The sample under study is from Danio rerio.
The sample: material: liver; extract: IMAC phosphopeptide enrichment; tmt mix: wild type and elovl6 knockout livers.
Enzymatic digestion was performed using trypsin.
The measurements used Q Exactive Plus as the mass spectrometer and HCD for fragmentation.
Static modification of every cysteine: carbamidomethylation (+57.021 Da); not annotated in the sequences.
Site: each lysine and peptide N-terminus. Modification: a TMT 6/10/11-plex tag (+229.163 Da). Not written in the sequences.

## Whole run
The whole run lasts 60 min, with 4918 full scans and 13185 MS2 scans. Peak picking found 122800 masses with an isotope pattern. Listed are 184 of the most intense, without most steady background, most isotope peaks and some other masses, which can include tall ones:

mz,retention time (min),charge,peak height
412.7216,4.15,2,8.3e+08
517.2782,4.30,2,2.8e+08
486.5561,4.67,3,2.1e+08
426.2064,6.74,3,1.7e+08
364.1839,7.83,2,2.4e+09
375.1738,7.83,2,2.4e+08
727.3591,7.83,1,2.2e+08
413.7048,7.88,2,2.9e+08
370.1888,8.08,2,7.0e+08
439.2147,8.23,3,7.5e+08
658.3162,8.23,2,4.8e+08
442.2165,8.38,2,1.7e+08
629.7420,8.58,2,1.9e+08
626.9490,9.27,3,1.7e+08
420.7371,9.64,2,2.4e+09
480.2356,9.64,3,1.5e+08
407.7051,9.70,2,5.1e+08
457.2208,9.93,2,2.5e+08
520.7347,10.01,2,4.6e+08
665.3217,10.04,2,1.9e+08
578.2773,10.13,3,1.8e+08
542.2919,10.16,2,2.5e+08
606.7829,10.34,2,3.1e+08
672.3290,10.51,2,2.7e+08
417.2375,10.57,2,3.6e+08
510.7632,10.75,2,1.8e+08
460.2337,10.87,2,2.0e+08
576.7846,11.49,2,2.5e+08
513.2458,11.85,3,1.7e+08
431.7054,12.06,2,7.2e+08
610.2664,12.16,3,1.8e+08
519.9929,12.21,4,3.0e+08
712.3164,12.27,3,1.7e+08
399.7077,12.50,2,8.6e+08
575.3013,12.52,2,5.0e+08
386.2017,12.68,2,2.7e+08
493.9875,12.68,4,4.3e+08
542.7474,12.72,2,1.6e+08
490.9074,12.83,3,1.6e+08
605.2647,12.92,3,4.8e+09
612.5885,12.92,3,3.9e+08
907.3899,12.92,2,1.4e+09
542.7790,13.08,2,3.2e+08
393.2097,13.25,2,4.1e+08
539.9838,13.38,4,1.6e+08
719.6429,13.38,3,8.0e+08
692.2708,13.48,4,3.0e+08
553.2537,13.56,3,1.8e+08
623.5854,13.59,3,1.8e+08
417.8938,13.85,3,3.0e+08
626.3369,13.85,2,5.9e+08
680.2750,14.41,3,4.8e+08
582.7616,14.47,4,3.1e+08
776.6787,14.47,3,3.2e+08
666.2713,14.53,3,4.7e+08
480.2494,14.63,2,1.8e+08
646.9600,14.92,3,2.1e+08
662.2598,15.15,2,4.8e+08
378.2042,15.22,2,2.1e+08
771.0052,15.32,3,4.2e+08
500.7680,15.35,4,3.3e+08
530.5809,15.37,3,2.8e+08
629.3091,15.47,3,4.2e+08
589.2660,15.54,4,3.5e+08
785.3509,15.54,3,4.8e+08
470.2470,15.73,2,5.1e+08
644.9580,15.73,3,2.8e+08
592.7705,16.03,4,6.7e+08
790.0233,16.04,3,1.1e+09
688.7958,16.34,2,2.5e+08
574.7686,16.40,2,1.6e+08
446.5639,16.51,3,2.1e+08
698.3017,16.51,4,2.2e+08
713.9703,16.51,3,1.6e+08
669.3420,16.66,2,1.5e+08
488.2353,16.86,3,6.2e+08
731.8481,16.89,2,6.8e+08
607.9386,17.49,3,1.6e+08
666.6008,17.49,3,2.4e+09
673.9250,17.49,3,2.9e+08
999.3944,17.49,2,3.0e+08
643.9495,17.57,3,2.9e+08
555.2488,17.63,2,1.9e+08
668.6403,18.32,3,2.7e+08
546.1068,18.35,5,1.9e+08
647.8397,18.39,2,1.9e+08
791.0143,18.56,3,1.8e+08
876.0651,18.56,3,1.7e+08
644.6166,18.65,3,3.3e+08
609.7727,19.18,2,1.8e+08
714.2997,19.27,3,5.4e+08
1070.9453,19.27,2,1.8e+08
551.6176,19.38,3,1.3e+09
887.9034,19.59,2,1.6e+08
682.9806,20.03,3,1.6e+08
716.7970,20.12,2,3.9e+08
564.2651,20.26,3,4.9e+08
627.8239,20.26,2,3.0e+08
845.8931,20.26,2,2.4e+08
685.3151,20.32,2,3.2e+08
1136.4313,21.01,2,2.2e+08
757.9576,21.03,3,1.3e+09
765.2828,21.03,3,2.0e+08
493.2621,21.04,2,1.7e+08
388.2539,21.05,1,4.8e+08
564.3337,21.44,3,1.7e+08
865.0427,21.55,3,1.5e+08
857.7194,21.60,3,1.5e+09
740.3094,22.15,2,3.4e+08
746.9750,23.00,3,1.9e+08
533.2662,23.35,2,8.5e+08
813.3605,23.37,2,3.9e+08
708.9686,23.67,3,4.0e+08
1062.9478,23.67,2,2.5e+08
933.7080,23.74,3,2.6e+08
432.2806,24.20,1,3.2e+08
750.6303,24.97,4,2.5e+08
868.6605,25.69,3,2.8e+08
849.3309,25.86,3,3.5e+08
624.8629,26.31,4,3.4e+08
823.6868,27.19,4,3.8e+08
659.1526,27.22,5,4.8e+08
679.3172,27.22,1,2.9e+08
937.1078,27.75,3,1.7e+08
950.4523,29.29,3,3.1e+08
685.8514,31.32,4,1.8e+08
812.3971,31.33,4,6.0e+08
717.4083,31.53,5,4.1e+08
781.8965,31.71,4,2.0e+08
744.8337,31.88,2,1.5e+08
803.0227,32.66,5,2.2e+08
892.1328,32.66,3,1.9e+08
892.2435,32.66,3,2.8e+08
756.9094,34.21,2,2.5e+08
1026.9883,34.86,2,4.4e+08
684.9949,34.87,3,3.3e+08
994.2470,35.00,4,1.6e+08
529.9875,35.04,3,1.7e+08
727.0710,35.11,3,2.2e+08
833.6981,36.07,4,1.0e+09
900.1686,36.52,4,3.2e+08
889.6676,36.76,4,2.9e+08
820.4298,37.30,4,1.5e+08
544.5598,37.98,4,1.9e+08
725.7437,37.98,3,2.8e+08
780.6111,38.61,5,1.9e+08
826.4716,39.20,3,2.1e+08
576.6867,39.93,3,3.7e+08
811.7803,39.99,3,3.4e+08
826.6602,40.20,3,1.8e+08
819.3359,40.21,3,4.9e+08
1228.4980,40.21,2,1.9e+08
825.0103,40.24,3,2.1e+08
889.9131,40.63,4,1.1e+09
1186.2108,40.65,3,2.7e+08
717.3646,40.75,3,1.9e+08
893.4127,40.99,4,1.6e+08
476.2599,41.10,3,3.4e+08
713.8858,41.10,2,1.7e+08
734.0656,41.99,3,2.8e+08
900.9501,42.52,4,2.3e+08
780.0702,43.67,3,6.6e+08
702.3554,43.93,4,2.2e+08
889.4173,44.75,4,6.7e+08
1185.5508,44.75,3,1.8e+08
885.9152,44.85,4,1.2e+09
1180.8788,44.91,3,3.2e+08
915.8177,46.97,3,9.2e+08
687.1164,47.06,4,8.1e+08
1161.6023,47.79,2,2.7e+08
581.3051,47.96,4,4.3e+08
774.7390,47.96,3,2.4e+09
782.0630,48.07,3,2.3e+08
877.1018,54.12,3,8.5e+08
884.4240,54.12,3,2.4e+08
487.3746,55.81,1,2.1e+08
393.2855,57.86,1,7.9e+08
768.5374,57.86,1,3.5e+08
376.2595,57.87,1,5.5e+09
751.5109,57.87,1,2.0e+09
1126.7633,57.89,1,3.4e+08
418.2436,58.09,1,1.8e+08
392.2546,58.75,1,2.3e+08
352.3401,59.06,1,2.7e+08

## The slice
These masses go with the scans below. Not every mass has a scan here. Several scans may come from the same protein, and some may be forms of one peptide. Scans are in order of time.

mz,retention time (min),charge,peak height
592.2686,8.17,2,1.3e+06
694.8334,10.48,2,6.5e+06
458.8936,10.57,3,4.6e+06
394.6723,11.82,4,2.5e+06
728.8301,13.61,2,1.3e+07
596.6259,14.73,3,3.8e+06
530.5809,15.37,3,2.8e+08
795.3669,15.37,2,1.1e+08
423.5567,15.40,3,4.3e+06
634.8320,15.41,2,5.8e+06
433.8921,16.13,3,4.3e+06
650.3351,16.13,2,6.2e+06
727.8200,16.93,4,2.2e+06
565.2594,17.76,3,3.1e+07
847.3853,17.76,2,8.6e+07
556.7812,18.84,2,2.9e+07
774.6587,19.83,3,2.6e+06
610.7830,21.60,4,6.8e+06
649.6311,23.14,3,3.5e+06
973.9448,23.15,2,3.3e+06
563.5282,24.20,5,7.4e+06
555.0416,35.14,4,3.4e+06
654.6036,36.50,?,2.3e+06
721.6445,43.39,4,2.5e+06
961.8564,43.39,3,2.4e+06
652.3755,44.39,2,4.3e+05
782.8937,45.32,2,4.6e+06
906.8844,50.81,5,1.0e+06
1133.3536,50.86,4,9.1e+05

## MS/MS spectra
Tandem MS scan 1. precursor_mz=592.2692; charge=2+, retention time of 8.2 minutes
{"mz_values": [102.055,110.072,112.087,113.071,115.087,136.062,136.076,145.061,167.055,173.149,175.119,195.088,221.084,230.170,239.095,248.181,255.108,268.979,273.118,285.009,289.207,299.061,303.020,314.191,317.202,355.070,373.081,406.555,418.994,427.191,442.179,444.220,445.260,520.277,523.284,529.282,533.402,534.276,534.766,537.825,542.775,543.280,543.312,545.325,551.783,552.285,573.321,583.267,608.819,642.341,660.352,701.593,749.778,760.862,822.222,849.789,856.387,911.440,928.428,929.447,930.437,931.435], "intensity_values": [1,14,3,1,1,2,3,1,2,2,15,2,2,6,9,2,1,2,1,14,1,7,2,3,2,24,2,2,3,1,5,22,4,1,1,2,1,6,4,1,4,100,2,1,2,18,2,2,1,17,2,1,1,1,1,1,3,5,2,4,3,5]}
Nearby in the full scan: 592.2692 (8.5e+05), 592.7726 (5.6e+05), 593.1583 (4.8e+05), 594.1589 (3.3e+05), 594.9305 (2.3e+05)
Annotated peaks:
| m/z | ion |
|---|---|
| 175.119 | y1 |
| 444.220 | y4 |
| 317.202 | b1 |
| 445.260 | b2 |
| 573.321 | b3 |
| 273.118 | y2-NH3 |
| 427.191 | y4-NH3 |
| 642.341 | b4-H3PO4 |
| 911.440 | b7-H3PO4 |
| 289.207 | a1 |
| 545.325 | a3 |
| 543.280 | p-H3PO4++ |
| 583.267 | p-H2O++ |
| 112.087 | Imm-R-NH3 |
| 230.170 | cleaved tag |
Rank 1: SQQS(+79.97)PGDR [almost certain]
Source protein: La-related protein 4B isoform X3 (larp4b, A0AB32TF50)

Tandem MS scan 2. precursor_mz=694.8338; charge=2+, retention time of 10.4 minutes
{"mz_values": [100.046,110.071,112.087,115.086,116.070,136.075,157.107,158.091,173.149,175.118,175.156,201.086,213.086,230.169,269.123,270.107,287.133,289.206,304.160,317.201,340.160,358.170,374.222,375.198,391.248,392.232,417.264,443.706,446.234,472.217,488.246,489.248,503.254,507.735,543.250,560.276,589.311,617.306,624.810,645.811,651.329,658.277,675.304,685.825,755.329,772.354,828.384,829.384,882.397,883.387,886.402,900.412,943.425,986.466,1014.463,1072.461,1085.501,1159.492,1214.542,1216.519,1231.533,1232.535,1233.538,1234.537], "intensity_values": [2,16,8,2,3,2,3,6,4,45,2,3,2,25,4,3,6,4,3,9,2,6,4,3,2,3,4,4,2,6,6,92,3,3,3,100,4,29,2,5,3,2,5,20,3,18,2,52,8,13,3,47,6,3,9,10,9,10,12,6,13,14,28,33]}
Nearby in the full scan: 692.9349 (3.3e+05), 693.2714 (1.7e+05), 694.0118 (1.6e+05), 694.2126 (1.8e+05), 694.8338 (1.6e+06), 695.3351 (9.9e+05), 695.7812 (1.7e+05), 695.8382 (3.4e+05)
Annotated peaks:
| m/z | ion |
|---|---|
| 175.118 | y1 |
| 304.160 | y2 |
| 375.198 | y3 |
| 446.234 | y4 |
| 503.254 | y5 |
| 560.276 | y6 |
| 675.304 | y7 |
| 772.354 | y8 |
| 900.412 | y9 |
| 1072.461 | y11 |
| 317.201 | b1 |
| 374.222 | b2 |
| 489.248 | b3 |
| 617.306 | b4 |
| 829.384 | b6 |
| 886.402 | b7 |
| 943.425 | b8 |
| 1014.463 | b9 |
| 1085.501 | b10 |
| 1214.542 | b11 |
| 157.107 | y1-H2O |
| 158.091 | y1-NH3 |
| 287.133 | y2-NH3 |
| 358.170 | y3-NH3 |
| 543.250 | y6-NH3 |
| 658.277 | y7-NH3 |
| 755.329 | y8-NH3 |
| 882.397 | y9-H2O |
| 883.387 | y9-NH3 |
| 289.206 | a1 |
| 589.311 | a4 |
| 986.466 | a9 |
| 685.825 | p-H2O++ |
| 201.086 | internal-AE |
| 213.086 | internal-PD |
| 270.107 | internal-PDG |
| 112.087 | Imm-R-NH3 |
| 230.169 | cleaved tag |
Rank 1: SGDQPDGGAAER [almost certain]
Source protein: Band 4.1-like protein 2 isoform X1 (wu:fi46h04, A0AC58I782)

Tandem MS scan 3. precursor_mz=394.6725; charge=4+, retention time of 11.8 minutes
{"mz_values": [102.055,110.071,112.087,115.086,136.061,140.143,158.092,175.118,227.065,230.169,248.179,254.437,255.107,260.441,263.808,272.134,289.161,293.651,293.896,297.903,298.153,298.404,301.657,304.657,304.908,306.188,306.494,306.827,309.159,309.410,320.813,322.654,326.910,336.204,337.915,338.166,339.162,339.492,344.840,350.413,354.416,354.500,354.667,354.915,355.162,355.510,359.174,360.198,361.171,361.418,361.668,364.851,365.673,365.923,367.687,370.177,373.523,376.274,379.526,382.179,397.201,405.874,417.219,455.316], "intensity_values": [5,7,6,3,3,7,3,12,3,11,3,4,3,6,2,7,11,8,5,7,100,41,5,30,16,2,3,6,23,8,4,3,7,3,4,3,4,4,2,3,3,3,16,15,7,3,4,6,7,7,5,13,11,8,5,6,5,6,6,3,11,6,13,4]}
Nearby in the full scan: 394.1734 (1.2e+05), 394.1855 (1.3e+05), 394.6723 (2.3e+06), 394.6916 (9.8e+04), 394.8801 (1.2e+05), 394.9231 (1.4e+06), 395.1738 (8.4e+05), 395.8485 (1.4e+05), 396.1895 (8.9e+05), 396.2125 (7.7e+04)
Annotated peaks: nothing assigned
Rank 1: no reliable match

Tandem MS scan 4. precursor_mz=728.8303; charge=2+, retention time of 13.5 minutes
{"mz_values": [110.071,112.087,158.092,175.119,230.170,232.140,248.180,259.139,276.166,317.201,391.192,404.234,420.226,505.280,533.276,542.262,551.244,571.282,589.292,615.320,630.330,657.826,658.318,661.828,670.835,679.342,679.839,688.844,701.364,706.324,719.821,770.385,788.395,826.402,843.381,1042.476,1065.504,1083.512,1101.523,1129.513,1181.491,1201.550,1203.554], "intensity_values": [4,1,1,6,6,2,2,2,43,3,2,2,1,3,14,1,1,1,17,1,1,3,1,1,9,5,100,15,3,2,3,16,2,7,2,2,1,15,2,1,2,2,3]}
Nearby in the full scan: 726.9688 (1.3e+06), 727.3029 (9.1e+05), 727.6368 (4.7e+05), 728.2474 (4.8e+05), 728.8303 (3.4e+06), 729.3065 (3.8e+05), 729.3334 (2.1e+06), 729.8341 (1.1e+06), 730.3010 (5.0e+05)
Annotated peaks:
| m/z | ion |
|---|---|
| 175.119 | y1 |
| 276.166 | y2 |
| 391.192 | y3 |
| 589.292 | y5 |
| 317.201 | b1 |
| 404.234 | b2 |
| 533.276 | b3 |
| 630.330 | b4 |
| 701.364 | b5 |
| 1181.491 | b9 |
| 158.092 | y1-NH3 |
| 259.139 | y2-NH3 |
| 571.282 | y5-H2O |
| 658.318 | y6-H3PO4 |
| 826.402 | y8-H3PO4 |
| 1042.476 | y10-H3PO4 |
| 770.385 | b6-H3PO4 |
| 1083.512 | b9-H3PO4 |
| 505.280 | a3 |
| 679.839 | p-H3PO4++ |
| 719.821 | p-H2O++ |
| 112.087 | Imm-R-NH3 |
| 230.170 | cleaved tag |
Rank 1: SSEPAS(+79.97)PTDTR [almost certain]
Source protein: SH3 and PX domain-containing protein 2B isoform X1 (sh3pxd2b, A0ACD6B7G6)

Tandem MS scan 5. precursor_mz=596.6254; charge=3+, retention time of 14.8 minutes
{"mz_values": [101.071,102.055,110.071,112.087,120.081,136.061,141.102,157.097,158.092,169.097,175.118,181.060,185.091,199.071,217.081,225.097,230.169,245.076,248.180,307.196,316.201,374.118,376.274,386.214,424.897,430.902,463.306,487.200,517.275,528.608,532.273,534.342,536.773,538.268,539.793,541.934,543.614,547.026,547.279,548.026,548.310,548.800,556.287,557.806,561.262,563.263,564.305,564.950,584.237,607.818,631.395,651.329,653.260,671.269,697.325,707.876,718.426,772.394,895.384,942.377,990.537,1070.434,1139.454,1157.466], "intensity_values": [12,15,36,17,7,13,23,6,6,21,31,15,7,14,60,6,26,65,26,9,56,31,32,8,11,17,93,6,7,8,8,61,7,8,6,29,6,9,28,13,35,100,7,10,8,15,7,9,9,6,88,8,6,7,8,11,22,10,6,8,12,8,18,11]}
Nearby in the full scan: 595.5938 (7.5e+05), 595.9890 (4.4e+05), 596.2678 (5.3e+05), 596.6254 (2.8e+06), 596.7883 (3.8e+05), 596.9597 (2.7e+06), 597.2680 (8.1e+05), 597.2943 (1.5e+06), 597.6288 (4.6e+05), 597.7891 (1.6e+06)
Annotated peaks: nothing assigned
Rank 1: none found

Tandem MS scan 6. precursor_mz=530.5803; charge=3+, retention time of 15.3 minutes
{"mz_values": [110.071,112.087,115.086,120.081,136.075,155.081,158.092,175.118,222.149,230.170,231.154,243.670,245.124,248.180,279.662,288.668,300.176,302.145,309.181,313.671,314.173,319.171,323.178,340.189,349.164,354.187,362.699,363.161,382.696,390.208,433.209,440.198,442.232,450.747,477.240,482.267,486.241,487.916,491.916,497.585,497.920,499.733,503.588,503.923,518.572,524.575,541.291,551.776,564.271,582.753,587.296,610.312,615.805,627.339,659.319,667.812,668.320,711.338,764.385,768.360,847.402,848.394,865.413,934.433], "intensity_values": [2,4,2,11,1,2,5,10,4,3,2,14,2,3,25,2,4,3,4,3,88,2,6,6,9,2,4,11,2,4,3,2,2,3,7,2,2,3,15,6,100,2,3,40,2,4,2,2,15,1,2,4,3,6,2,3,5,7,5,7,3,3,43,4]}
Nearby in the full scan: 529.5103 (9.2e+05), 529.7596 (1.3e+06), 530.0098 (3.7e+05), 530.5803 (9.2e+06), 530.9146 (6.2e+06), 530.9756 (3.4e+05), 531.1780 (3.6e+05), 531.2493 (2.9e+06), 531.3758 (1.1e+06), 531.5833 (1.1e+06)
Annotated peaks:
| m/z | ion |
|---|---|
| 175.118 | y1 |
| 319.171 | y3 |
| 390.208 | y4 |
| 477.240 | y5 |
| 564.271 | y6 |
| 711.338 | y7 |
| 768.360 | y8 |
| 865.413 | y9 |
| 433.209 | y9++ |
| 222.149 | b2++ |
| 279.662 | b3++ |
| 363.161 | b4++ |
| 440.198 | b6++ |
| 158.092 | y1-NH3 |
| 245.124 | y2-NH3 |
| 302.145 | y3-NH3 |
| 847.402 | y9-H2O |
| 848.394 | y9-NH3 |
| 934.433 | y10-H3PO4 |
| 541.291 | b3-NH3 |
| 627.339 | b4-H3PO4 |
| 314.173 | b4-H3PO4++ |
| 362.699 | b5-H3PO4++ |
| 551.776 | b9-H3PO4++ |
| 587.296 | b10-H3PO4++ |
| 615.805 | b11-H3PO4++ |
| 659.319 | b12-H3PO4++ |
| 497.920 | p-H3PO4+++ |
| 524.575 | p-H2O+++ |
| 155.081 | internal-PG |
| 112.087 | Imm-R-NH3 |
| 120.081 | Imm-F |
| 230.170 | cleaved tag |
Rank 1: GRDS(+79.97)PGFSSAGSR [almost certain]
Source protein: Ataxin-2-like protein isoform X1 (atxn2l, A0A8M3AQQ2)

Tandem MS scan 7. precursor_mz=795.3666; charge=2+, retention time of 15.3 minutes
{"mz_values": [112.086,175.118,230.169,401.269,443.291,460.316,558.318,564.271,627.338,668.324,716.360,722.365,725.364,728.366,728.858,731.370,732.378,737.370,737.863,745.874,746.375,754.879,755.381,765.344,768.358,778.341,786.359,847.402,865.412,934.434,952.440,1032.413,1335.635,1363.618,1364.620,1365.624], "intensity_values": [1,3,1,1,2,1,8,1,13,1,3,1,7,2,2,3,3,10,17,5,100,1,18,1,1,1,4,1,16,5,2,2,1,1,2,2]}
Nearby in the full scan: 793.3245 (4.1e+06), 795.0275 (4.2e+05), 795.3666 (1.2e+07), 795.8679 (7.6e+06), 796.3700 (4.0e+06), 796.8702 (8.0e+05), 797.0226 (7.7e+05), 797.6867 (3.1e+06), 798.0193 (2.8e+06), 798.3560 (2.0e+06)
The same neutral mass as scan 6, at another charge and at about the same time. Shared peaks include scan 6's y1, y6, y8 and y9.
Annotated peaks:
| m/z | ion |
|---|---|
| 175.118 | y1 |
| 564.271 | y6 |
| 768.358 | y8 |
| 865.412 | y9 |
| 1032.413 | y10 |
| 443.291 | b2 |
| 558.318 | b3 |
| 847.402 | y9-H2O |
| 934.434 | y10-H3PO4 |
| 627.338 | b4-H3PO4 |
| 746.375 | p-H3PO4++ |
| 786.359 | p-H2O++ |
| 112.086 | Imm-R-NH3 |
| 230.169 | cleaved tag |
Rank 1: GRDS(+79.97)PGFSSAGSR [almost certain]
Source protein: Ataxin-2-like protein isoform X1 (atxn2l, A0A8M3AQQ2)

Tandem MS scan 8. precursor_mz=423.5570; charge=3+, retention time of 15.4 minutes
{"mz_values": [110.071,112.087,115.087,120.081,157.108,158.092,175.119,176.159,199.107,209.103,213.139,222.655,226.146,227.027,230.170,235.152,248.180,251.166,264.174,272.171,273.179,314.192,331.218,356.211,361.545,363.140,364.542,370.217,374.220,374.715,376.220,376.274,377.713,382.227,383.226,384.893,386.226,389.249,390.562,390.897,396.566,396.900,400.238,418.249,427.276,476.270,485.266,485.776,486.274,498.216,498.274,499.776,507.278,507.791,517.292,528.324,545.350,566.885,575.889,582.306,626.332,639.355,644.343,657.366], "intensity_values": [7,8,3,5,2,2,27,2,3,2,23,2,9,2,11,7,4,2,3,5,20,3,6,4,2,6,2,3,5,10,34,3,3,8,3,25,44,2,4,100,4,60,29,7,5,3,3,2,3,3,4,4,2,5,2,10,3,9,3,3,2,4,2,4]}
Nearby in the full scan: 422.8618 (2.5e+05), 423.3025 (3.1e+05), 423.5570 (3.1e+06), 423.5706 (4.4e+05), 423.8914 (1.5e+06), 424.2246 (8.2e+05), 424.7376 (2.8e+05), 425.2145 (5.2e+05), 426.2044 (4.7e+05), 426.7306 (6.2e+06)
Annotated peaks:
| m/z | ion |
|---|---|
| 175.119 | y1 |
| 222.655 | y3++ |
| 545.350 | y4 |
| 273.179 | y4++ |
| 386.226 | y6++ |
| 331.218 | b1 |
| 498.216 | b2 |
| 157.108 | y1-H2O |
| 158.092 | y1-NH3 |
| 314.192 | y2-NH3 |
| 427.276 | y3-NH3 |
| 528.324 | y4-NH3 |
| 264.174 | y4-H2O++ |
| 657.366 | y5-NH3 |
| 377.713 | y6-NH3++ |
| 400.238 | b2-H3PO4 |
| 626.332 | b4-H3PO4 |
| 390.897 | p-H3PO4+++ |
| 112.087 | Imm-R-NH3 |
| 230.170 | cleaved tag |
Rank 1: TS(+79.97)PETLRR [highly likely]
Source protein: Serine and arginine rich splicing factor 2a isoform X1 (srsf2a, A0AC58GV90)

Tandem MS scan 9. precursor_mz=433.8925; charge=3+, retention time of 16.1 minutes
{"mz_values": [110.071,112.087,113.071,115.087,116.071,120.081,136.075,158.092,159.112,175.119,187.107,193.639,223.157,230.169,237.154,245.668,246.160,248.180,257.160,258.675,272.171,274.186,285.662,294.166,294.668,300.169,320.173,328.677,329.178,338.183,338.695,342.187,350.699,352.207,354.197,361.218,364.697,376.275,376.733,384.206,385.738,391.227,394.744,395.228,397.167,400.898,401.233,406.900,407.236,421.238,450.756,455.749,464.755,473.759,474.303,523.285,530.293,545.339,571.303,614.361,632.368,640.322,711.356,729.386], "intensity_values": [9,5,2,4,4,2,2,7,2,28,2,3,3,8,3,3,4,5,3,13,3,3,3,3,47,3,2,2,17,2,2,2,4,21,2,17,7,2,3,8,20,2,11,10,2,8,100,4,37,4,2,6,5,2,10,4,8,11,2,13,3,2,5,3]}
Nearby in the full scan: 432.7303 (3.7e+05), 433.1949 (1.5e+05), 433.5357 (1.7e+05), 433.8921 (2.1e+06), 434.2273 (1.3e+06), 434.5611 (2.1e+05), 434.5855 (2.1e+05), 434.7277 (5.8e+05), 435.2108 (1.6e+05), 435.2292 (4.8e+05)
Annotated peaks:
| m/z | ion |
|---|---|
| 175.119 | y1 |
| 274.186 | y2 |
| 361.218 | y3 |
| 474.303 | y4 |
| 545.339 | y5 |
| 193.639 | b1++ |
| 237.154 | b2++ |
| 294.668 | b3++ |
| 158.092 | y1-NH3 |
| 257.160 | y2-NH3 |
| 614.361 | y6-H3PO4 |
| 729.386 | y7-H3PO4 |
| 571.303 | b3-NH3 |
| 285.662 | b3-H2O++ |
| 329.178 | b4-H3PO4++ |
| 364.697 | b5-H3PO4++ |
| 421.238 | b6-H3PO4++ |
| 464.755 | b7-H3PO4++ |
| 401.233 | p-H3PO4+++ |
| 159.112 | internal-SV-CO |
| 187.107 | internal-SV |
| 112.087 | Imm-R-NH3 |
| 230.169 | cleaved tag |
Rank 1: RSDS(+79.97)AISVR [almost certain]
Source protein: E3 ubiquitin-protein ligase TRAF7 (traf7, A1L1U9)

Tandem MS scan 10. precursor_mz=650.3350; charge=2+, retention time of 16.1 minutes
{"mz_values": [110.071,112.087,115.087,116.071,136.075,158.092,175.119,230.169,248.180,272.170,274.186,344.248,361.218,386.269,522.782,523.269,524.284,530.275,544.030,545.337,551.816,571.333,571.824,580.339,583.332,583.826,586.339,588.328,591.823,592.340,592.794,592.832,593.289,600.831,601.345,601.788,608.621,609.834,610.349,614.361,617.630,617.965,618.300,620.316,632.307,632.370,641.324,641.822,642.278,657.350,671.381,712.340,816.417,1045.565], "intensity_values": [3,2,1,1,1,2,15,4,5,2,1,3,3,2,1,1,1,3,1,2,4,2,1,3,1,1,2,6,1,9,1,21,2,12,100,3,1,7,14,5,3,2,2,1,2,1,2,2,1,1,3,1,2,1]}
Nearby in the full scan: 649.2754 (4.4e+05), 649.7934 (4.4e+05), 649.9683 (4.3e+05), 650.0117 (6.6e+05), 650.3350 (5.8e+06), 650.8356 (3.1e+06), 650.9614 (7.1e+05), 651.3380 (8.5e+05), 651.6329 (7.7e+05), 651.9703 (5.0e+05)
Same neutral mass as scan 9, in a different charge state and at about the same time. Recurring here: that scan's y1, y2, y3 and y5.
Annotated peaks:
| m/z | ion |
|---|---|
| 175.119 | y1 |
| 274.186 | y2 |
| 361.218 | y3 |
| 545.337 | y5 |
| 712.340 | y6 |
| 386.269 | b1 |
| 588.328 | b3 |
| 158.092 | y1-NH3 |
| 614.361 | y6-H3PO4 |
| 816.417 | y8-H3PO4 |
| 657.350 | b4-H3PO4 |
| 601.345 | p-H3PO4++ |
| 641.324 | p-H2O++ |
| 641.822 | p-NH3++ |
| 112.087 | Imm-R-NH3 |
| 230.169 | cleaved tag |
Rank 1: RSDS(+79.97)AISVR [almost certain]
Source protein: E3 ubiquitin-protein ligase TRAF7 (traf7, A1L1U9)

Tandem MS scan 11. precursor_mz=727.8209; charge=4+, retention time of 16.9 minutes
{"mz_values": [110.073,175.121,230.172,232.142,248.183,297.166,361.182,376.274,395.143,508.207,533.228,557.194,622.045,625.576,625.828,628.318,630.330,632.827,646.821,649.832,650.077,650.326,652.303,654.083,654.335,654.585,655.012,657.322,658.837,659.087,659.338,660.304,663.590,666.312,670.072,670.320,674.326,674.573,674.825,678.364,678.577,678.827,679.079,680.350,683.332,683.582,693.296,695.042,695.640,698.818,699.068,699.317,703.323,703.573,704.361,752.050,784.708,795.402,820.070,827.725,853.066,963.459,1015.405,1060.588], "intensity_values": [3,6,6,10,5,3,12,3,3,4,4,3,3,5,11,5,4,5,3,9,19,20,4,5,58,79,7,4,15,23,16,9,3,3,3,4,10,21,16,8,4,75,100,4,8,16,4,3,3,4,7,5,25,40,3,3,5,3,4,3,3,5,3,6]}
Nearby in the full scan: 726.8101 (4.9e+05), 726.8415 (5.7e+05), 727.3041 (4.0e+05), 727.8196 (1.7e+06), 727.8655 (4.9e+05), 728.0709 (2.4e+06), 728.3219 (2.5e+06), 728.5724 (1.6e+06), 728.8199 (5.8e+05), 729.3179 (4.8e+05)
Annotated peaks: nothing assigned
Rank 1: unidentified

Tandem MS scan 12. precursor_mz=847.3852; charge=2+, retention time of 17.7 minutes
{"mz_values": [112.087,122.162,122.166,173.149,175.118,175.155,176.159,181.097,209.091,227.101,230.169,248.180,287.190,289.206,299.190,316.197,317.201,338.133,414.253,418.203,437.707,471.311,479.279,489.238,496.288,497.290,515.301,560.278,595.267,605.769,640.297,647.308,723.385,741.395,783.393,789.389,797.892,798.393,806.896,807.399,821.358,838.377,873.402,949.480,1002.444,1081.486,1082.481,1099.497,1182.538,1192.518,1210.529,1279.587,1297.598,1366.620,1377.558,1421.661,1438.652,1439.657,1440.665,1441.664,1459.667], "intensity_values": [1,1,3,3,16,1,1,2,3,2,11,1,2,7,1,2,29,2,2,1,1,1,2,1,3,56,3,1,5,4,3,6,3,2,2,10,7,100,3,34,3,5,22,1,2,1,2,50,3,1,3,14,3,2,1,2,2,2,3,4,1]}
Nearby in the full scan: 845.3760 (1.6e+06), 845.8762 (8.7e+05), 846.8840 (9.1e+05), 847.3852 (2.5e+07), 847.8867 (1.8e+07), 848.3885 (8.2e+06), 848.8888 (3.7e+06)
Annotated peaks:
| m/z | ion |
|---|---|
| 175.118 | y1 |
| 418.203 | y3 |
| 489.238 | y4 |
| 560.278 | y5 |
| 647.308 | y6 |
| 873.402 | y8 |
| 1002.444 | y9 |
| 1099.497 | y10 |
| 1377.558 | y12 |
| 317.201 | b1 |
| 414.253 | b2 |
| 595.267 | b3 |
| 821.358 | b5 |
| 1081.486 | y10-H2O |
| 1082.481 | y10-NH3 |
| 1182.538 | y11-H3PO4 |
| 1279.587 | y12-H3PO4 |
| 640.297 | y12-H3PO4++ |
| 497.290 | b3-H3PO4 |
| 723.385 | b5-H3PO4 |
| 949.480 | b7-H3PO4 |
| 1421.661 | b12-H3PO4 |
| 289.206 | a1 |
| 798.393 | p-H3PO4++ |
| 838.377 | p-H2O++ |
| 209.091 | internal-PE-H2O |
| 227.101 | internal-PE |
| 112.087 | Imm-R-NH3 |
| 230.169 | cleaved tag |
Rank 1: SPT(+79.97)PEPESAAQDR [almost certain]
Source protein: Band 4.1-like protein 2 isoform X1 (wu:fi46h04, A0AC58I782)

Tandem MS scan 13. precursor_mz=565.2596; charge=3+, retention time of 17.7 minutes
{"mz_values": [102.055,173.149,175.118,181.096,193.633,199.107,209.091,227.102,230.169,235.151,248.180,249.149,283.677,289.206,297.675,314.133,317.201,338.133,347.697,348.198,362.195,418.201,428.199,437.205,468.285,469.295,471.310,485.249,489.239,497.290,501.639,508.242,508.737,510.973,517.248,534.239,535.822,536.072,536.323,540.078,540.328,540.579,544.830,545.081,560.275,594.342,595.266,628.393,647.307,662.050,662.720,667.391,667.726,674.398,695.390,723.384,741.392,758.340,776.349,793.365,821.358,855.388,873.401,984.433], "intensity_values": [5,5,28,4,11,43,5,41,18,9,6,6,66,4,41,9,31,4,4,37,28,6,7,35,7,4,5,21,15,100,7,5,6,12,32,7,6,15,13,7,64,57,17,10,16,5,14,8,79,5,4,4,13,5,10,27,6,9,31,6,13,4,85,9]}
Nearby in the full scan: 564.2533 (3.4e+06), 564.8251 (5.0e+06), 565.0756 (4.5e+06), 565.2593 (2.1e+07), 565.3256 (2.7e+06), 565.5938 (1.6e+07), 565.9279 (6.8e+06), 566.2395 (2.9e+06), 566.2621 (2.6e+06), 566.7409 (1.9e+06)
Same neutral mass as scan 12, in a different charge state and at about the same time. The peaks in common include scan 12's b3, b5, y1, y3, y4, y5, y6 and y8.
Annotated peaks:
| m/z | ion |
|---|---|
| 175.118 | y1 |
| 418.201 | y3 |
| 489.239 | y4 |
| 560.275 | y5 |
| 647.307 | y6 |
| 776.349 | y7 |
| 873.401 | y8 |
| 437.205 | y8++ |
| 317.201 | b1 |
| 595.266 | b3 |
| 821.358 | b5 |
| 758.340 | y7-H2O |
| 855.388 | y8-H2O |
| 428.199 | y8-H2O++ |
| 984.433 | y9-H2O |
| 497.290 | b3-H3PO4 |
| 594.342 | b4-H3PO4 |
| 723.384 | b5-H3PO4 |
| 289.206 | a1 |
| 793.365 | a5 |
| 199.107 | internal-PE-CO |
| 209.091 | internal-PE-H2O |
| 227.102 | internal-PE |
| 314.133 | internal-PES |
| 102.055 | Imm-E |
| 230.169 | cleaved tag |
Rank 1: SPT(+79.97)PEPESAAQDR [highly likely]
Source protein: Band 4.1-like protein 2 isoform X1 (wu:fi46h04, A0AC58I782)

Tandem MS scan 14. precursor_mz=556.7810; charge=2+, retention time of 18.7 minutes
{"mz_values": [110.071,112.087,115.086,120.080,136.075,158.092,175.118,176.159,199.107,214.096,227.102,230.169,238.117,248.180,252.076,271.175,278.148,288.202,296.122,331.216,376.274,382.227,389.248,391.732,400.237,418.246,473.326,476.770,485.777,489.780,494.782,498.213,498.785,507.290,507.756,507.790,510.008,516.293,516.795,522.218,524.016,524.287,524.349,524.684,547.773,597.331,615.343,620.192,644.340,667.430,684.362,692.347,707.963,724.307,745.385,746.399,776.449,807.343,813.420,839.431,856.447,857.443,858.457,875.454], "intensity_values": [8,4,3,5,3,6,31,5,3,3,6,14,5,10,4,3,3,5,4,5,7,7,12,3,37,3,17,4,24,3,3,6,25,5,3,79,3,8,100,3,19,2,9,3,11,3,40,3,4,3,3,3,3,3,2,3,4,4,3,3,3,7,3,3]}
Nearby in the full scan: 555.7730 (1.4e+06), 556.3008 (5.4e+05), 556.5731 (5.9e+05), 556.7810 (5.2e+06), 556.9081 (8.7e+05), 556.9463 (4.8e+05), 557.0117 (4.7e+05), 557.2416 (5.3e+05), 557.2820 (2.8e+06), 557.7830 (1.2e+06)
Compared with scan 8, the neutral mass is about 156.10 Da lighter. Shared peaks include that scan's b1, b2 and y1. Shifted by that mass: scan 8's y4 to 389.248 (y3 here).
Annotated peaks:
| m/z | ion |
|---|---|
| 175.118 | y1 |
| 288.202 | y2 |
| 389.248 | y3 |
| 615.343 | y5 |
| 331.216 | b1 |
| 498.213 | b2 |
| 724.307 | b4 |
| 158.092 | y1-NH3 |
| 271.175 | y2-NH3 |
| 597.331 | y5-H2O |
| 684.362 | y6-H3PO4 |
| 400.237 | b2-H3PO4 |
| 807.343 | b5-H2O |
| 507.790 | p-H3PO4++ |
| 547.773 | p-H2O++ |
| 112.087 | Imm-R-NH3 |
| 230.169 | cleaved tag |
Rank 1: TS(+79.97)PETLR [highly likely]
Source protein: Serine and arginine rich splicing factor 2a isoform X1 (srsf2a, A0AC58GV90)

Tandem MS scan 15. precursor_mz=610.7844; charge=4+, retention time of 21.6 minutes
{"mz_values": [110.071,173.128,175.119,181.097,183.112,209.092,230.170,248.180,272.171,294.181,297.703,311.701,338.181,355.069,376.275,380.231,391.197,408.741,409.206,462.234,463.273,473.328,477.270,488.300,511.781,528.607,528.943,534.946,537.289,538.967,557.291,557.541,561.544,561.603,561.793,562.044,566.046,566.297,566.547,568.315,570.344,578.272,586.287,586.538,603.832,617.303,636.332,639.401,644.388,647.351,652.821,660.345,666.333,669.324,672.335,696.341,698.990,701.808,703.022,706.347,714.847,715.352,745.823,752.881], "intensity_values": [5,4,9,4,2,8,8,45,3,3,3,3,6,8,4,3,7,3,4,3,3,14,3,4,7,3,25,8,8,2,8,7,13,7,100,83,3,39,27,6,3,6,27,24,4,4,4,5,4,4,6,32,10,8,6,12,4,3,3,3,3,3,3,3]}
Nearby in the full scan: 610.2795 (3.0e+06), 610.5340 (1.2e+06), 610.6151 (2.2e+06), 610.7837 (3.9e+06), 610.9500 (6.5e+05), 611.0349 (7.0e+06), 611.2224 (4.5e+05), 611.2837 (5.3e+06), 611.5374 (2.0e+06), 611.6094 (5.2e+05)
Annotated peaks: nothing assigned
Rank 1: not identified

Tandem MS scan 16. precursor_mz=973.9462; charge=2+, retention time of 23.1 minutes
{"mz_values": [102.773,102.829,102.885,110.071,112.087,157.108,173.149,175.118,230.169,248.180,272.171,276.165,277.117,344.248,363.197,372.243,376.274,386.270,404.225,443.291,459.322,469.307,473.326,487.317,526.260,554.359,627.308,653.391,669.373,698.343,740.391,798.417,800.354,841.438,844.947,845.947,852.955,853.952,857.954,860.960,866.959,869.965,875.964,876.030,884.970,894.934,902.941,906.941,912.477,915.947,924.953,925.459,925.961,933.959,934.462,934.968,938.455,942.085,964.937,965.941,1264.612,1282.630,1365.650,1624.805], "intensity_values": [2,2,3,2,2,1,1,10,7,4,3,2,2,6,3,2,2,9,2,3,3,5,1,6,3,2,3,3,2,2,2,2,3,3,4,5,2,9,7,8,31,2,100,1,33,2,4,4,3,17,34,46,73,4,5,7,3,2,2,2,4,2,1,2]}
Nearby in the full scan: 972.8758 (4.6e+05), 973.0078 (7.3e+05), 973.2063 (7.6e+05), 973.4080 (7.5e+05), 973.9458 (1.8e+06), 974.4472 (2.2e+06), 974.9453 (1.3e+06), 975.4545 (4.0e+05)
Annotated peaks:
| m/z | ion |
|---|---|
| 175.118 | y1 |
| 276.165 | y2 |
| 363.197 | y3 |
| 526.260 | y4 |
| 627.308 | y5 |
| 740.391 | y6 |
| 841.438 | y7 |
| 386.270 | b1 |
| 157.108 | y1-H2O |
| 1282.630 | y12-H3PO4 |
| 469.307 | b2-H3PO4 |
| 653.391 | b4-H3PO4 |
| 924.953 | p-H3PO4++ |
| 964.937 | p-H2O++ |
| 112.087 | Imm-R-NH3 |
| 230.169 | cleaved tag |
| 925.459 | p-H3PO4++ M+1 |
| 925.961 | p-H3PO4++ M+2 |
Rank 1: RT(+79.97)PSTSS(+79.97)TLTYSTR [less likely] or RT(+79.97)PSTS(+79.97)STLTYSTR [less likely] or RTPS(+79.97)TSS(+79.97)TLTYSTR [less likely] or RTPS(+79.97)TS(+79.97)STLTYSTR [less likely]
Source protein: E3 ubiquitin-protein ligase TRAF7 (traf7, A1L1U9), if the peptide is right

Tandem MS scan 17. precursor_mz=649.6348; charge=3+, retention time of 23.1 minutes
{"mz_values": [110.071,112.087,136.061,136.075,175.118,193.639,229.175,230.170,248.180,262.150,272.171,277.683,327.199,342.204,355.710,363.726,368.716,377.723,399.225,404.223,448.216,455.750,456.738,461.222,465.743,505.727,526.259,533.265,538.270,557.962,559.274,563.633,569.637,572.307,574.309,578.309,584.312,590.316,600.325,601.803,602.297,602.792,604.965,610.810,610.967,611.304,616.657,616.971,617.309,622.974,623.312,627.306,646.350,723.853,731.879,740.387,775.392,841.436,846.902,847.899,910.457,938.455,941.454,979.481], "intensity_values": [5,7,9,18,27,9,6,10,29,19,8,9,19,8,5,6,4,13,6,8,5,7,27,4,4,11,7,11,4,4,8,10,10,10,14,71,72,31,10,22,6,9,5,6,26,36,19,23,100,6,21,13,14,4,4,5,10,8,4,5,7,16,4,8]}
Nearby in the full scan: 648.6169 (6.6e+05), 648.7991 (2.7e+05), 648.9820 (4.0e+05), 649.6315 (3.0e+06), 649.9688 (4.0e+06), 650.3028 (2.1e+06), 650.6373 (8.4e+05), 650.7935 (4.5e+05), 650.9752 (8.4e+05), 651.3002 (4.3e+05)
Annotated peaks:
| m/z | ion |
|---|---|
| 175.118 | y1 |
| 526.259 | y4 |
| 627.306 | y5 |
| 740.387 | y6 |
| 841.436 | y7 |
| 193.639 | b1++ |
| 910.457 | y8-H2O |
| 327.199 | b4-H3PO4++ |
| 377.723 | b5-H3PO4++ |
| 461.222 | b6-H3PO4++ |
| 616.971 | p-H3PO4+++ |
| 112.087 | Imm-R-NH3 |
| 136.075 | Imm-Y |
| 230.170 | cleaved tag |
Rank 1: RTPS(+79.97)TS(+79.97)STLTYSTR [about even] or RTPS(+79.97)TSS(+79.97)TLTYSTR [less likely] or RT(+79.97)PSTS(+79.97)STLTYSTR [less likely]
Source protein: E3 ubiquitin-protein ligase TRAF7 (traf7, A1L1U9)

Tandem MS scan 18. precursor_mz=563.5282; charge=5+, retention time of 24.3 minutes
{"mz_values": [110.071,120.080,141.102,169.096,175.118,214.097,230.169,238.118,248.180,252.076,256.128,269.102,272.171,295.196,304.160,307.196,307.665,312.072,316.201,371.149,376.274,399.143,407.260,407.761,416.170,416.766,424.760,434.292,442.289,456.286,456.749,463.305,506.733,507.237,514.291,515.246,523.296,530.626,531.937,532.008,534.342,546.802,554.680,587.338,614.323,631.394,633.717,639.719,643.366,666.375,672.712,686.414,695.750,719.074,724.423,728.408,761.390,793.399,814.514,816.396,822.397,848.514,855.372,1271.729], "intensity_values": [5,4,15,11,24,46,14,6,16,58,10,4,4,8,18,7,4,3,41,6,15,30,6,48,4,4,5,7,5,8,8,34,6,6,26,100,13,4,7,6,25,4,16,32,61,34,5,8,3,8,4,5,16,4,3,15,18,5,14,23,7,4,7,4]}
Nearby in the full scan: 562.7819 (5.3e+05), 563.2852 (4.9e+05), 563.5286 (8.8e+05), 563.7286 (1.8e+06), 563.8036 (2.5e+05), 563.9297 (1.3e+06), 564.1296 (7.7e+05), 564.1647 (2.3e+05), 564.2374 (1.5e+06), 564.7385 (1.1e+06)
Annotated peaks:
| m/z | ion |
|---|---|
| 376.274 | y1 |
| 463.305 | y2 |
| 534.342 | y3 |
| 631.394 | y4 |
| 316.201 | y4++ |
| 456.749 | b4++ |
| 587.338 | b10+++ |
| 643.366 | b12+++ |
| 728.408 | b15+++ |
| 307.196 | y4-H2O++ |
| 814.514 | b4-H3PO4 |
| 407.761 | b4-H3PO4++ |
| 456.286 | b5-H3PO4++ |
| 238.118 | internal-PAS-H2O |
| 256.128 | internal-PAS |
| 848.514 | internal-PPPAQK |
| 230.169 | cleaved tag |
Rank 1: KSAS(+79.97)PPPAQKPASPAPASK [more likely than not] or KS(+79.97)ASPPPAQKPASPAPASK [less likely]
Source protein: Ribosome-binding protein 1a (rrbp1a, B8A4D7)

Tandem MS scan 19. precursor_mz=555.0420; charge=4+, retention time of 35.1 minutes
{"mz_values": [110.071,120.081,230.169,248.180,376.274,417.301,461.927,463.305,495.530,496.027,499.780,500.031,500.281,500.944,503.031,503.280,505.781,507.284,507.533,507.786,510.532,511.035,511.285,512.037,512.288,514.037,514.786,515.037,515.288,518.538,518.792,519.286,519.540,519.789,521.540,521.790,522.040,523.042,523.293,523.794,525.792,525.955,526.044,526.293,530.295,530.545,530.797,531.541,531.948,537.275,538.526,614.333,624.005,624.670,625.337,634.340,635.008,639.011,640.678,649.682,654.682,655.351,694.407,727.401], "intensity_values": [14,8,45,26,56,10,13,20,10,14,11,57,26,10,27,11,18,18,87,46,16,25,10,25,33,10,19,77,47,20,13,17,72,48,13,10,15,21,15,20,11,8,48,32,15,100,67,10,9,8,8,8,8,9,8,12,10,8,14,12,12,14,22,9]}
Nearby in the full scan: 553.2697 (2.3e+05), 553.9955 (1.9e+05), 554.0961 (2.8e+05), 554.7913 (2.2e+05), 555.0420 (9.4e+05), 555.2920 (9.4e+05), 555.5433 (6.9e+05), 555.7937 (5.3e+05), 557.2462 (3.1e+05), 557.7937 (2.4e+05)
Annotated peaks: nothing assigned
Rank 1: no confident match

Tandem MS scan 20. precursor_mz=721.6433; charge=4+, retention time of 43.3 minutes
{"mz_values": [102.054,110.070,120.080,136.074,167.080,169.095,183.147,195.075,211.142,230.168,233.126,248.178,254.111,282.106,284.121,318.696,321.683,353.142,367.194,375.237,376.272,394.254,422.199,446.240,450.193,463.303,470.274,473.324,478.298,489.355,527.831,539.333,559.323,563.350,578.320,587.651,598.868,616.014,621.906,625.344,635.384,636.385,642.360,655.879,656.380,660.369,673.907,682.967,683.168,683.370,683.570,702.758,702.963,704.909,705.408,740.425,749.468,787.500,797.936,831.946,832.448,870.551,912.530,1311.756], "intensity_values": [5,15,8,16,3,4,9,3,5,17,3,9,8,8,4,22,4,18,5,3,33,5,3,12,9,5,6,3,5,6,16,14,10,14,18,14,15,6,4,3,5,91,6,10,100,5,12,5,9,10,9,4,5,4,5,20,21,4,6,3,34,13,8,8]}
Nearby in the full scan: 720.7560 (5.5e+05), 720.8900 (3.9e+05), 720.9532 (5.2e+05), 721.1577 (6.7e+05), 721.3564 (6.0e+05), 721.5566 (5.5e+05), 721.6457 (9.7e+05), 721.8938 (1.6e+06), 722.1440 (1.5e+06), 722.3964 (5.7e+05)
Annotated peaks:
| m/z | ion |
|---|---|
| 376.272 | y1 |
| 539.333 | y2 |
| 636.385 | y3 |
| 318.696 | y3++ |
| 749.468 | y4 |
| 375.237 | y4++ |
| 912.530 | y5 |
| 787.500 | b3 |
| 394.254 | b3++ |
| 478.298 | b5++ |
| 527.831 | b6++ |
| 563.350 | b7++ |
| 598.868 | b8++ |
| 1311.756 | b9 |
| 656.380 | b9++ |
| 704.909 | b10++ |
| 740.425 | b11++ |
| 797.936 | b12++ |
| 832.448 | b13-H3PO4++ |
| 169.095 | internal-PA |
| 183.147 | internal-PL-CO |
| 211.142 | internal-PL |
| 284.121 | internal-ADP |
| 102.054 | Imm-E |
| 136.074 | Imm-Y |
| 230.168 | cleaved tag |
| 705.408 | b10++ M+1 |
Rank 1: KAEPAVAADPADS(+79.97)PLYLPYK [almost certain]
Source protein: Ribosome-binding protein 1a (rrbp1a, B8A4D7)

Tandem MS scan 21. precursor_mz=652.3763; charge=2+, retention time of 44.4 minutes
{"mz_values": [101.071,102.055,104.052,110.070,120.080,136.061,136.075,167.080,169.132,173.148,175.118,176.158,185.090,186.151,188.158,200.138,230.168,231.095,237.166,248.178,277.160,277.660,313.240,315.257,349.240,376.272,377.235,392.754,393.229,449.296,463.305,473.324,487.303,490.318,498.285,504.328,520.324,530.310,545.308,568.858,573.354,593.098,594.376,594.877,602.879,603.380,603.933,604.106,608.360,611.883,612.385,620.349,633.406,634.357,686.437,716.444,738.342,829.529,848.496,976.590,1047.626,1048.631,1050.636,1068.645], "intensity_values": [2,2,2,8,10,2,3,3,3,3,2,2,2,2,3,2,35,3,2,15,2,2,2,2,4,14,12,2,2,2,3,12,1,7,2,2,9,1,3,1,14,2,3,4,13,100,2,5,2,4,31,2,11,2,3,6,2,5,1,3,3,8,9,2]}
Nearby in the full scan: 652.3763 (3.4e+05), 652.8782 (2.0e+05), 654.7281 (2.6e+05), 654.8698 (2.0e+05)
Annotated peaks:
| m/z | ion |
|---|---|
| 376.272 | y1 |
| 463.305 | y2 |
| 520.324 | y3 |
| 633.406 | y4 |
| 377.235 | b1 |
| 490.318 | b2 |
| 716.444 | y5-H3PO4 |
| 829.529 | y6-H3PO4 |
| 573.354 | b3-H3PO4 |
| 686.437 | b4-H3PO4 |
| 349.240 | a1 |
| 603.380 | p-H3PO4++ |
| 120.080 | Imm-F |
| 230.168 | cleaved tag |
Rank 1: FLT(+79.97)LGSK [highly likely]
Source protein: Band 4.1-like protein 2 isoform X1 (wu:fi46h04, A0AC58I782)

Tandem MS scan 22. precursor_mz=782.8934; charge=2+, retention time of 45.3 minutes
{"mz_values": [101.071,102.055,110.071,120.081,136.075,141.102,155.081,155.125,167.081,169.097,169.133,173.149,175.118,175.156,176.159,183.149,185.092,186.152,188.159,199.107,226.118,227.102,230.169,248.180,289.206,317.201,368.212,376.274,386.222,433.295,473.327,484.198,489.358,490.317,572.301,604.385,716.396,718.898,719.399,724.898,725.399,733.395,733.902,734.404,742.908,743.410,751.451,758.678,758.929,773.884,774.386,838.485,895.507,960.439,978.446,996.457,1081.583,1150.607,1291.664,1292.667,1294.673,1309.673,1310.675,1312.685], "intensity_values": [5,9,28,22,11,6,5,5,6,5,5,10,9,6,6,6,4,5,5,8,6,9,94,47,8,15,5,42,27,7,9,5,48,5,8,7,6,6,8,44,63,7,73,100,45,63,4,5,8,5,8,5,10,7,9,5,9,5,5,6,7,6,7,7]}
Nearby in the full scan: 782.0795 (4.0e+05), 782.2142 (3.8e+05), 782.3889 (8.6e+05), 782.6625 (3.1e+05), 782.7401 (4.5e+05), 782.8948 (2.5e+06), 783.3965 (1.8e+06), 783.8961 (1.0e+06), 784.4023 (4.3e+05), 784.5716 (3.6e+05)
Annotated peaks:
| m/z | ion |
|---|---|
| 376.274 | y1 |
| 489.358 | y2 |
| 604.385 | y3 |
| 751.451 | y4 |
| 838.485 | y5 |
| 895.507 | y6 |
| 1081.583 | y7 |
| 317.201 | b1 |
| 484.198 | b2 |
| 1150.607 | y8-H3PO4 |
| 386.222 | b2-H3PO4 |
| 572.301 | b3-H3PO4 |
| 978.446 | b7-H3PO4 |
| 289.206 | a1 |
| 733.902 | p-H3PO4++ |
| 773.884 | p-H2O++ |
| 120.081 | Imm-F |
| 230.169 | cleaved tag |
| 734.404 | p-H3PO4++ M+1 |
| 774.386 | p-H2O++ M+1 |
Rank 1: SS(+79.97)WGSFDLK [almost certain]
Source protein: FMR1-interacting protein NUFIP2 (nufip2, E7FCK6)

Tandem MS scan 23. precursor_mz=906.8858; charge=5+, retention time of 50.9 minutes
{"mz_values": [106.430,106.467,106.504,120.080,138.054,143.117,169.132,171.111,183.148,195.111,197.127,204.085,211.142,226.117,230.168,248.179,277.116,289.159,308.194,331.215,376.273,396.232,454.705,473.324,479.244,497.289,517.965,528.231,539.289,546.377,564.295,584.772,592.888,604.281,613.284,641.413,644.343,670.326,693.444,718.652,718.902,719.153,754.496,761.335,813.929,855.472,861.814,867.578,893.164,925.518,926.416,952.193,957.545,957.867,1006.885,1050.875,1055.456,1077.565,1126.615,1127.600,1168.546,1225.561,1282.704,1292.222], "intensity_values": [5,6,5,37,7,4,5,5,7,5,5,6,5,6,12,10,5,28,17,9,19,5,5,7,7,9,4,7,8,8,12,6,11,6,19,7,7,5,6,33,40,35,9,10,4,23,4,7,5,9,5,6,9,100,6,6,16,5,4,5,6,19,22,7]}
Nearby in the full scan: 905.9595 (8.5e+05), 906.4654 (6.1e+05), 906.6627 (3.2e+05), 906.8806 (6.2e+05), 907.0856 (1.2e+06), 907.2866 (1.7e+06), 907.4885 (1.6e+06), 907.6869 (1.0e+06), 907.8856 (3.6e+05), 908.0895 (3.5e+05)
Annotated peaks:
| m/z | ion |
|---|---|
| 289.159 | y2 |
| 813.929 | y12++ |
| 1282.704 | y20++ |
| 855.472 | y20+++ |
| 893.164 | y21+++ |
| 925.518 | y22+++ |
| 957.867 | y23+++ |
| 1006.885 | y24+++ |
| 331.215 | b1 |
| 926.416 | b6 |
| 1055.456 | b7 |
| 1168.546 | b8 |
| 1225.561 | b9 |
| 497.289 | b3-H3PO4 |
| 761.335 | b5-H2O |
| 143.117 | internal-LG-CO |
| 171.111 | internal-LG |
| 183.148 | internal-PL-CO |
| 195.111 | internal-PP |
| 211.142 | internal-PL |
| 226.117 | internal-PGA |
| 277.116 | internal-FE |
| 308.194 | internal-PPL |
| 120.080 | Imm-F |
| 230.168 | cleaved tag |
Rank 1: TPS(+79.97)PSFELGLSSFPPLPGAAGNLKPEVKPENSLDNR [highly likely]
Source protein: La-related protein 4B isoform X3 (larp4b, A0AB32TF50)

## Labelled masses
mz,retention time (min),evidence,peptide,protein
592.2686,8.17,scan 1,SQQS(+79.97)PGDR,larp4b
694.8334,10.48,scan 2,SGDQPDGGAAER,wu:fi46h04
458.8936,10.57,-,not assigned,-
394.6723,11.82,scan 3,not assigned,-
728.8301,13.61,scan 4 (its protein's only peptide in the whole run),SSEPAS(+79.97)PTDTR,sh3pxd2b (rests on one peptide)
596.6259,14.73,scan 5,not assigned,-
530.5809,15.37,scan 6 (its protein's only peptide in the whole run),GRDS(+79.97)PGFSSAGSR,atxn2l (rests on one peptide)
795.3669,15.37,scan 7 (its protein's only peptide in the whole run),GRDS(+79.97)PGFSSAGSR,atxn2l (rests on one peptide)
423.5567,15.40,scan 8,TS(+79.97)PETLRR,srsf2a
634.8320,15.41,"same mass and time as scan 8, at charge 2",TS(+79.97)PETLRR,srsf2a
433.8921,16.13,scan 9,RSDS(+79.97)AISVR,traf7
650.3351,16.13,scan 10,RSDS(+79.97)AISVR,traf7
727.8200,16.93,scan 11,not assigned,-
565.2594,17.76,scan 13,SPT(+79.97)PEPESAAQDR,wu:fi46h04
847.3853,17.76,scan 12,SPT(+79.97)PEPESAAQDR,wu:fi46h04
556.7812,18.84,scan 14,TS(+79.97)PETLR,srsf2a
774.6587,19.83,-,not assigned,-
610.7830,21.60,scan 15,not assigned,-
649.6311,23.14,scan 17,RTPS(+79.97)TS(+79.97)STLTYSTR (site uncertain),traf7
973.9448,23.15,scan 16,RT(+79.97)PSTSS(+79.97)TLTYSTR (only a guess),"traf7, if the peptide is right"
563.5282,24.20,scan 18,KSAS(+79.97)PPPAQKPASPAPASK (site uncertain),rrbp1a
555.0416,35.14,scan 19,not assigned,-
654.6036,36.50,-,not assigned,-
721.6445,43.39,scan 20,KAEPAVAADPADS(+79.97)PLYLPYK,rrbp1a
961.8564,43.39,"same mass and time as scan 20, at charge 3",KAEPAVAADPADS(+79.97)PLYLPYK,rrbp1a
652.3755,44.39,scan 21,FLT(+79.97)LGSK,wu:fi46h04
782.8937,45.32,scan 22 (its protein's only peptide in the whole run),SS(+79.97)WGSFDLK,nufip2 (rests on one peptide)
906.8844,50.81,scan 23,TPS(+79.97)PSFELGLSSFPPLPGAAGNLKPEVKPENSLDNR,larp4b
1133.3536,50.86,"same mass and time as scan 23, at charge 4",TPS(+79.97)PSFELGLSSFPPLPGAAGNLKPEVKPENSLDNR,larp4b

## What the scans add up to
- Scans 1 and 23: 2 peptides of La-related protein 4B isoform X3 (larp4b, A0AB32TF50). These scans cover residues 1622-1657 and 1818-1825 of its 1837 residues.
- Scans 2, 12, 13 and 21: 3 peptides of Band 4.1-like protein 2 isoform X1 (wu:fi46h04, A0AC58I782). These scans cover residues 138-149, 528-534 and 819-831 of its 1072 residues.
- Scans 8 and 14: 2 peptides of Serine and arginine rich splicing factor 2a isoform X1 (srsf2a, A0AC58GV90). These scans cover residues 25-32 of its 225 residues.
- Scans 9, 10 and 17: 2 peptides of E3 ubiquitin-protein ligase TRAF7 (traf7, A1L1U9). These scans cover residues 27-40 and 54-62 of its 639 residues. Scan 16 may belong here too.
- Scans 18 and 20: 2 peptides of Ribosome-binding protein 1a (rrbp1a, B8A4D7). These scans cover residues 214-232 and 491-510 of its 1336 residues.